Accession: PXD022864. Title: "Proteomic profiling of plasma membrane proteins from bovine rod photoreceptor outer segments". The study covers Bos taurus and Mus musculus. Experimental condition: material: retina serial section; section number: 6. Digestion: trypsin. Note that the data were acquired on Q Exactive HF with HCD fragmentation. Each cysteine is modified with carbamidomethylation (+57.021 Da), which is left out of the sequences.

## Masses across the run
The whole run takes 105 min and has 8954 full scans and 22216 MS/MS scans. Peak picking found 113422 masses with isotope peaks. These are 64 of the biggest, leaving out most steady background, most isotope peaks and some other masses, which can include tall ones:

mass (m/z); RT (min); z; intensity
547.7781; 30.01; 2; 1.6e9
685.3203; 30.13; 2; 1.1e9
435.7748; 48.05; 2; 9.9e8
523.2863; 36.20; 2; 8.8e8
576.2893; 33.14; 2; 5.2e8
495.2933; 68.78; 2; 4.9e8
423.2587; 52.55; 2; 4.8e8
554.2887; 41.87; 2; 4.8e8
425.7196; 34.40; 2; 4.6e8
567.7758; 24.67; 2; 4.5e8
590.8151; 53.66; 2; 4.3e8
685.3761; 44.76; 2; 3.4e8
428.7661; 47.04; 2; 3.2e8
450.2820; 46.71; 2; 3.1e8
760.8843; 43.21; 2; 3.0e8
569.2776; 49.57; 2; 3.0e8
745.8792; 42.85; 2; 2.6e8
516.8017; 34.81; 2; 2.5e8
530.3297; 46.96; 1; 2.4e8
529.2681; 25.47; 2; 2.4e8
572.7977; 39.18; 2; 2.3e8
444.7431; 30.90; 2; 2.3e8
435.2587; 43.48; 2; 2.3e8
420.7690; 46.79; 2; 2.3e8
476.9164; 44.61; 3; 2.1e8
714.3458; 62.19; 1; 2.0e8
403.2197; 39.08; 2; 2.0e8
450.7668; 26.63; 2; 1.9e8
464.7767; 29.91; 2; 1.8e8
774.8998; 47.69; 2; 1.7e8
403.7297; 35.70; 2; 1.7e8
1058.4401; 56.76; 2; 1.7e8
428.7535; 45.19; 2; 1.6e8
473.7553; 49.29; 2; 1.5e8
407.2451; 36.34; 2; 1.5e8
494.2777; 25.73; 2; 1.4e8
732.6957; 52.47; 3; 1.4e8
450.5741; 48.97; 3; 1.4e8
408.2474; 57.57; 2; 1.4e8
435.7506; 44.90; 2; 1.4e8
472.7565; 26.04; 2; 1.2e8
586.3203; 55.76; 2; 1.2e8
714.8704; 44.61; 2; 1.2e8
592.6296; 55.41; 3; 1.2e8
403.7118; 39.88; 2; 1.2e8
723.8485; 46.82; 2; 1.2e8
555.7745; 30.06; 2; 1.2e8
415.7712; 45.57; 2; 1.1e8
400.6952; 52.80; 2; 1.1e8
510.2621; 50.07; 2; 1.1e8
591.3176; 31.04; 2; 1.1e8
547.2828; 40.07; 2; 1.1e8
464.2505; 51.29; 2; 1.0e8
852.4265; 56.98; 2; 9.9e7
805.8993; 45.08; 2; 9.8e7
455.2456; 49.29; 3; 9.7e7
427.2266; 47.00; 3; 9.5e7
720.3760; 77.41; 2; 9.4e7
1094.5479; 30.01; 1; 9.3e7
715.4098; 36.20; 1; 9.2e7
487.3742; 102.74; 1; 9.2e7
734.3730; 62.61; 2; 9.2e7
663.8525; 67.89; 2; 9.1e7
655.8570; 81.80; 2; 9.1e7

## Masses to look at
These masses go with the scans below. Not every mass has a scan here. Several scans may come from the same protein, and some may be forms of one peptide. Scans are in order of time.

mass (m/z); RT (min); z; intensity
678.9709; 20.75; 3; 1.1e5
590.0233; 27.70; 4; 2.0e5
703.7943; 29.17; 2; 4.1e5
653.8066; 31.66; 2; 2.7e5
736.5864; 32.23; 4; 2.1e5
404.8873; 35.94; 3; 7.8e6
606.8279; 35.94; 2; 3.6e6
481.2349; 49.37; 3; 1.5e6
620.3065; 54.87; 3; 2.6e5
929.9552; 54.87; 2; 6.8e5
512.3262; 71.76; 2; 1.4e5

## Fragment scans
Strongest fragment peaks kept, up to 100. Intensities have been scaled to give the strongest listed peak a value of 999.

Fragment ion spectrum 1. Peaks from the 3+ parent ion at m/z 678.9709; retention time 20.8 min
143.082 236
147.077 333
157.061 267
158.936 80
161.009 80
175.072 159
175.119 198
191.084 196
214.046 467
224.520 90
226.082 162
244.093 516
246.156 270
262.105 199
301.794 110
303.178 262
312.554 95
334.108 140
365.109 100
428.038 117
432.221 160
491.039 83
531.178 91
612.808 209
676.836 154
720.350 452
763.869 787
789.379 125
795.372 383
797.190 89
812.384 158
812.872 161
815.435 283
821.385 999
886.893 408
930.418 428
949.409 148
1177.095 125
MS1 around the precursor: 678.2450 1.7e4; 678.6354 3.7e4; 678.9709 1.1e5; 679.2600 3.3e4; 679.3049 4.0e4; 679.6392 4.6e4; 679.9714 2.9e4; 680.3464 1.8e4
Sequences that fit:
1) SSSMDSSQTTARPHEEAGR selected as M+1 99%
Protein: G-protein coupled receptor 179 (Gpr179, E9PY61)
Ions assigned: a2 = 147.077 | b2-H2O = 157.061 | b2 = 175.072 | y1 = 175.119 | b3-H2O = 244.093 | b3 = 262.105 | y3 = 303.178 | internal SMD = 334.108 | y4 = 432.221 | y11++ = 612.808 | y12++ = 676.836 | y13++ = 720.350 | y14++ = 763.869 | y7 = 795.372 | y15-H2O++ = 812.384 | y15-NH3++ = 812.872 | y15++ = 821.385 | y16++ = 886.893 | y17++ = 930.418

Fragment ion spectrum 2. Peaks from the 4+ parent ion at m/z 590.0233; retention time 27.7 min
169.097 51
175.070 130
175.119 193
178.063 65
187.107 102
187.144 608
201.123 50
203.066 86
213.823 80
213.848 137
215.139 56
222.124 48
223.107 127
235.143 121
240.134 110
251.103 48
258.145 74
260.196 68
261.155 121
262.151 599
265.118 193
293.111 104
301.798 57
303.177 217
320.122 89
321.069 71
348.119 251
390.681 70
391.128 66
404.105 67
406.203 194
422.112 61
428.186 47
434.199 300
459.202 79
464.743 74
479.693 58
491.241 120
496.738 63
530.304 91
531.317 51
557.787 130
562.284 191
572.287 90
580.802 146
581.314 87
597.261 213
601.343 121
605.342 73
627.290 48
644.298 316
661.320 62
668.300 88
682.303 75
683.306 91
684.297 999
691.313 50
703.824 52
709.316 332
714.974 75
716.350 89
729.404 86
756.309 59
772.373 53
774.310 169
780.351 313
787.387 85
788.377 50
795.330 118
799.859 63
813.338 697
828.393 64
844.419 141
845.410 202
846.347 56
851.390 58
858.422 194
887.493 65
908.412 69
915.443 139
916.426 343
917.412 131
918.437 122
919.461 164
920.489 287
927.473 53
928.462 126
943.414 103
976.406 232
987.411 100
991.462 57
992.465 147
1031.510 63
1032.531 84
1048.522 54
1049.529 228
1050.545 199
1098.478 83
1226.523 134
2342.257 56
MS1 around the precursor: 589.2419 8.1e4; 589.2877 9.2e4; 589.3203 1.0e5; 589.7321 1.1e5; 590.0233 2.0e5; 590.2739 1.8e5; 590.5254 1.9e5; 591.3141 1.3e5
Sequences that fit:
1) TIGAEASEARPNDAGHASTDSGSR 90%
Protein: G-protein coupled receptor 179 (Gpr179, E9PY61)
Ions assigned: y1 = 175.119 | a2 = 187.144 | b2 = 215.139 | y2 = 262.151 | y8++ = 390.681 | y4 = 406.203 | y9++ = 459.202 | y7-H2O = 691.313 | y7 = 709.316 | y22+++ = 714.974 | y8 = 780.351 | y16++ = 799.859 | y9 = 917.412 | y19++ = 943.414

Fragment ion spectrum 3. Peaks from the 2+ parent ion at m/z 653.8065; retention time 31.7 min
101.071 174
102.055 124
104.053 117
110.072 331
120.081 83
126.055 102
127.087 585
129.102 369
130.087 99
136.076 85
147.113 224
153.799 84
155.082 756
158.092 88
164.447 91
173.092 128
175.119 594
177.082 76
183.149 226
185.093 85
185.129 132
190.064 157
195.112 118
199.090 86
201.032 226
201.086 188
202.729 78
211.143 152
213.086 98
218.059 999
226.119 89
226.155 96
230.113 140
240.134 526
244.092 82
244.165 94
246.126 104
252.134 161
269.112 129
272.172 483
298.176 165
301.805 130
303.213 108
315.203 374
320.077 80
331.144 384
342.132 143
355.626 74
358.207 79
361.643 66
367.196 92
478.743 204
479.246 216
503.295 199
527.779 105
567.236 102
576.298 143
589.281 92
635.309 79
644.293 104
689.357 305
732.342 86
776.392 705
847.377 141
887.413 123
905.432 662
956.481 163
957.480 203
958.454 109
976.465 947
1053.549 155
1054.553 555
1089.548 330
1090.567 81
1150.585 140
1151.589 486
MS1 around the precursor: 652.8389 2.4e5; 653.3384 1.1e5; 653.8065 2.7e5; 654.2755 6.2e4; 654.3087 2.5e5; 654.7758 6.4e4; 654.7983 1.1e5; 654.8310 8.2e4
Sequences that fit:
1) GCLAESGEQTVR 99%
Protein: G-protein coupled receptor 179 (Gpr179, E9PY61)
Ions assigned: imm. Q = 101.071 | imm. E = 102.055 | y1-NH3 = 158.092 | y1 = 175.119 | a2 = 190.064 | b2 = 218.059 | b3 = 331.144 | y3-NH3 = 358.207 | y4 = 503.295 | y6 = 689.357 | y7 = 776.392 | y8-H2O = 887.413 | y8 = 905.432 | y9-H2O = 958.454 | y9 = 976.465 | y10 = 1089.548

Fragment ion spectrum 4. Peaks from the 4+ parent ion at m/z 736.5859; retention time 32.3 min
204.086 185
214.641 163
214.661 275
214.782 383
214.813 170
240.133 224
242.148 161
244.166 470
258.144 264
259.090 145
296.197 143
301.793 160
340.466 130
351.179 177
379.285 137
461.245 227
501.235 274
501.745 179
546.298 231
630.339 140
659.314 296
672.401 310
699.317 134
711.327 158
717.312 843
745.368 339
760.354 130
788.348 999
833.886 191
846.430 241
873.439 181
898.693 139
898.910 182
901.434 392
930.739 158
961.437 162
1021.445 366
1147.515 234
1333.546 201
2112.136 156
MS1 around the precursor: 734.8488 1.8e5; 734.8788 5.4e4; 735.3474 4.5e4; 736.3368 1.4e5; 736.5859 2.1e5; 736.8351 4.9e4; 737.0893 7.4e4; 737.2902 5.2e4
Sequences that fit:
1) RGTGESEALTEGGHVQGEADDTDEEKPK selected as M+1 90%
Protein: G-protein coupled receptor 179 (Gpr179, E9PY61)
Ions assigned: internal EK-H2O = 240.133 | y4-H2O++ = 242.148 | y2 = 244.166 | internal EK = 258.144 | internal EE = 259.090 | b5 = 501.235 | b10++ = 501.745 | y5 = 630.339 | b7-H2O = 699.317 | b7 = 717.312 | y6 = 745.368 | a8 = 760.354 | b8 = 788.348 | b17++ = 833.886 | y7 = 846.430 | a9 = 873.439 | b9 = 901.434 | y8 = 961.437 | y19++ = 1021.445 | y10 = 1147.515 | y12 = 1333.546

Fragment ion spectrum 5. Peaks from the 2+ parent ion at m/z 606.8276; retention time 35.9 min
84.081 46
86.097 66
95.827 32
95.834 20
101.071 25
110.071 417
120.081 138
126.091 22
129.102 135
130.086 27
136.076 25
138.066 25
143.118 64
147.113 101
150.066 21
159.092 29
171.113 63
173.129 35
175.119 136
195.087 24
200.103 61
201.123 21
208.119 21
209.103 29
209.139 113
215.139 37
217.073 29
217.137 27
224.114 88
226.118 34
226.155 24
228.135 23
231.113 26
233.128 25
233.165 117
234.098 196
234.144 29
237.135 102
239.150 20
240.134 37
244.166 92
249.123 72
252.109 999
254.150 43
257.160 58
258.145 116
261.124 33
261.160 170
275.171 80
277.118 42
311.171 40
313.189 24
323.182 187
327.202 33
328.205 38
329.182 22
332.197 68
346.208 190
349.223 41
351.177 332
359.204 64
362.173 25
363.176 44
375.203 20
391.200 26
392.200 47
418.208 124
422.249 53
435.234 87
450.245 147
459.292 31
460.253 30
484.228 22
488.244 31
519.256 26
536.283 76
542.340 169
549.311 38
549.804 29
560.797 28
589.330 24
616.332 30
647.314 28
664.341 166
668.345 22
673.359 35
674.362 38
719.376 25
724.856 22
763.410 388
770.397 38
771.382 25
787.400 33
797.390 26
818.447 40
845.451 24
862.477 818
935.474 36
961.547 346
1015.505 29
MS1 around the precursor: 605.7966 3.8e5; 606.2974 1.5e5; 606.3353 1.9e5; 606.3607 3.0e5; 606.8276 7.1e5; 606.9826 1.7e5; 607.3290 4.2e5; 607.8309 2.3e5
Sequences that fit:
1) GGHVVVQTPYR 99%
Protein: Vesicular glutamate transporter 1 (Slc17a7, A0A1B0GRU0)
Ions assigned: imm. Q = 101.071 | imm. H = 110.071 | imm. Y = 136.076 | y1 = 175.119 | internal GH = 195.087 | internal HV-CO = 209.139 | a3 = 224.114 | internal VQ = 228.135 | internal PY-CO = 233.128 | b3-H2O = 234.098 | internal HV = 237.135 | b3 = 252.109 | internal PY = 261.124 | internal VQT-H2O = 311.171 | a4 = 323.182 | internal VVQ = 327.202 | internal VQT = 329.182 | b4 = 351.177 | internal TPY = 362.173 | y3-NH3 = 418.208 | a5 = 422.249 | y3 = 435.234 | b5 = 450.245 | y4-NH3 = 519.256 | y4 = 536.283 | b6 = 549.311 | y9++ = 549.804 | y5-NH3 = 647.314 | y5 = 664.341 | y6 = 763.410 | y7-NH3 = 845.451 | y7 = 862.477 | y8 = 961.547

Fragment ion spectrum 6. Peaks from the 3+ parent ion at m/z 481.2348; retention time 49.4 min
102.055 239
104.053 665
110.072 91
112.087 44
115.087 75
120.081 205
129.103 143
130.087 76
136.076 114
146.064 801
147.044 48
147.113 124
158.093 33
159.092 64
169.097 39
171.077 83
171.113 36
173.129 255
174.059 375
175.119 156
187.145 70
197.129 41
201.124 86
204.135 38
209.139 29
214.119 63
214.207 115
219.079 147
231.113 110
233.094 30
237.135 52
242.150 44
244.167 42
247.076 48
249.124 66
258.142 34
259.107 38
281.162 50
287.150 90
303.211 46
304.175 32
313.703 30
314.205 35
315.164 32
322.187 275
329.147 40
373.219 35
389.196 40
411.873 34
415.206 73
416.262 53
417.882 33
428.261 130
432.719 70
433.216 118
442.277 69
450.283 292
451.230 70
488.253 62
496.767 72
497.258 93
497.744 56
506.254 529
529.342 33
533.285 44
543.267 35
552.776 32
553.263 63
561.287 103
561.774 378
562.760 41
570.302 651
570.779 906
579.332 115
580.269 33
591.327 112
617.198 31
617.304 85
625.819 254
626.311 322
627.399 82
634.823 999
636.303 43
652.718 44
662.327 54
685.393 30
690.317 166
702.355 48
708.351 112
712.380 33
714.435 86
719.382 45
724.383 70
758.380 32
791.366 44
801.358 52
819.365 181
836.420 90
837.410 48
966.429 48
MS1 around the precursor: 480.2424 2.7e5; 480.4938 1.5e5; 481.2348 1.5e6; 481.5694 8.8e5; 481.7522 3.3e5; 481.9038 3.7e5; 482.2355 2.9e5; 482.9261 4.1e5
Sequences that fit:
1) [+42.0106]-MEFRQEEFRK 99%
Protein: Vesicular glutamate transporter 1 (Slc17a7, A0A1B0GRU0)
Ions assigned: imm. E = 102.055 | imm. M = 104.053 | imm. R-NH3 = 112.087 | imm. F = 120.081 | y1-H2O = 129.103 | y1-NH3 = 130.087 | a1 = 146.064 | y1 = 147.113 | b1 = 174.059 | y4-H2O++ = 281.162 | y2 = 303.211 | internal FR = 304.175 | internal EFR-H2O = 415.206 | internal EFR = 433.216 | y3 = 450.283 | y7-NH3++ = 488.253 | y7++ = 496.767 | y8++ = 570.302 | y9-H2O++ = 625.819 | y9-NH3++ = 626.311 | y9++ = 634.823 | y6 = 836.420

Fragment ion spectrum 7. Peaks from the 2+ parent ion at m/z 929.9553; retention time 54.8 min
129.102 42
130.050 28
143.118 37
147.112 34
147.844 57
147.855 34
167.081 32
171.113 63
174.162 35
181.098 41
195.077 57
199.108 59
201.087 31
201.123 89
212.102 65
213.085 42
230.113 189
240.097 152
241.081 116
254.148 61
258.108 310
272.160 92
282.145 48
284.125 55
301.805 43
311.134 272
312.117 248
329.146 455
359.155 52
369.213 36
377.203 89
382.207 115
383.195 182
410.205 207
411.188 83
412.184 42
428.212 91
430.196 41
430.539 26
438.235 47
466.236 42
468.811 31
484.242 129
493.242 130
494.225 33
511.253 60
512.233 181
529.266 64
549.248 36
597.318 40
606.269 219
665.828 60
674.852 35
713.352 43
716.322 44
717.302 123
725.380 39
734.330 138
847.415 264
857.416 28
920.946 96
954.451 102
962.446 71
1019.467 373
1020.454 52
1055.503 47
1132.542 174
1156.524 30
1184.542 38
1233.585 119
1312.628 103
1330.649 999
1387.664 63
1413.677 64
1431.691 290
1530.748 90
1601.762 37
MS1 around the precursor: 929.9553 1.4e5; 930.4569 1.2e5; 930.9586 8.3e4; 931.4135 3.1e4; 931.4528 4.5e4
Sequences that fit:
1) QEAVTPTLGDIQGGDTEK 99%
Protein: Vesicular glutamate transporter 1 (Slc17a7, A0A1B0GRU0)
Ions assigned: y1-H2O = 129.102 | internal AV-CO = 143.118 | y1 = 147.112 | internal AV = 171.113 | internal TP-H2O = 181.098 | internal TP = 199.108 | internal EA = 201.087 | internal VT = 201.123 | a2 = 230.113 | b2-H2O = 240.097 | b2-NH3 = 241.081 | internal AVT-H2O = 254.148 | b2 = 258.108 | internal AVT = 272.160 | b3-H2O = 311.134 | b3-NH3 = 312.117 | b3 = 329.146 | internal AVTP = 369.213 | y3 = 377.203 | b4-H2O = 410.205 | b4-NH3 = 411.188 | b4 = 428.212 | internal PTLGD = 484.242 | b5-H2O = 511.253 | b5-NH3 = 512.233 | b5 = 529.266 | y5 = 549.248 | y6 = 606.269 | y13++ = 665.828 | y7-H2O = 716.322 | y7-NH3 = 717.302 | y7 = 734.330 | y8 = 847.415 | y17-NH3++ = 857.416 | p-H2O++ = 920.946 | y9 = 962.446 | y10 = 1019.467 | y11 = 1132.542 | y12 = 1233.585 | y13-H2O = 1312.628 | y13 = 1330.649 | y14-H2O = 1413.677 | y14 = 1431.691 | y15 = 1530.748

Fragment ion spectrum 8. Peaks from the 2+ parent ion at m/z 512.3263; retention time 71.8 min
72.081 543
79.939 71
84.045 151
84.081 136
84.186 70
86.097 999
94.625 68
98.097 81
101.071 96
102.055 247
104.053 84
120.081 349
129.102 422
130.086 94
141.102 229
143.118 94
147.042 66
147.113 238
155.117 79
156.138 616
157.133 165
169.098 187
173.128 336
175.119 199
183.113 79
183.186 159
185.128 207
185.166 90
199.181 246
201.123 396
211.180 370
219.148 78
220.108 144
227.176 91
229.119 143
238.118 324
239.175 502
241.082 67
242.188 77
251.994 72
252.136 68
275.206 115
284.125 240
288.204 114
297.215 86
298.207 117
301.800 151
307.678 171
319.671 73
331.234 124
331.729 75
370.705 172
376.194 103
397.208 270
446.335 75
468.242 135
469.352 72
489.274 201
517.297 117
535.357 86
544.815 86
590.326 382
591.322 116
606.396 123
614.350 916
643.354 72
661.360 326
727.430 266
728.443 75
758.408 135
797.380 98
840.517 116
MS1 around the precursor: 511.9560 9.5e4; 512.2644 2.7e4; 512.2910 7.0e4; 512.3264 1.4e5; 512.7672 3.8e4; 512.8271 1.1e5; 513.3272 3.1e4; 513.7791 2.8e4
Sequences that fit: no reliable match

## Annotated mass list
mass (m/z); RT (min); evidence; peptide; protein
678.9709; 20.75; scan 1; SSSMDSSQTTARPHEEAGR selected as M+1; Gpr179
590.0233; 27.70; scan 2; TIGAEASEARPNDAGHASTDSGSR; Gpr179
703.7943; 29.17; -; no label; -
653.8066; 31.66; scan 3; GCLAESGEQTVR; Gpr179
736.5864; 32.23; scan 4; RGTGESEALTEGGHVQGEADDTDEEKPK selected as M+1; Gpr179
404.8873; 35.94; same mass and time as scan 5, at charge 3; GGHVVVQTPYR; Slc17a7
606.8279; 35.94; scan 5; GGHVVVQTPYR; Slc17a7
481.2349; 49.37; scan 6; [+42.0106]-MEFRQEEFRK; Slc17a7
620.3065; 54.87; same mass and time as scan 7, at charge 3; QEAVTPTLGDIQGGDTEK; Slc17a7
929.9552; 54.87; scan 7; QEAVTPTLGDIQGGDTEK; Slc17a7
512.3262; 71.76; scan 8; no label; -

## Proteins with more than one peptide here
- Scans 1, 2, 3 and 4: 4 peptides of G-protein coupled receptor 179 (Gpr179, E9PY61). These scans cover residues 910-928, 1045-1072, 1505-1516 and 1686-1709 of its 2293 residues.
- Scans 5, 6 and 7: 3 peptides of Vesicular glutamate transporter 1 (Slc17a7, A0A1B0GRU0). These scans cover residues 1-10, 99-109 and 114-131 of its 585 residues.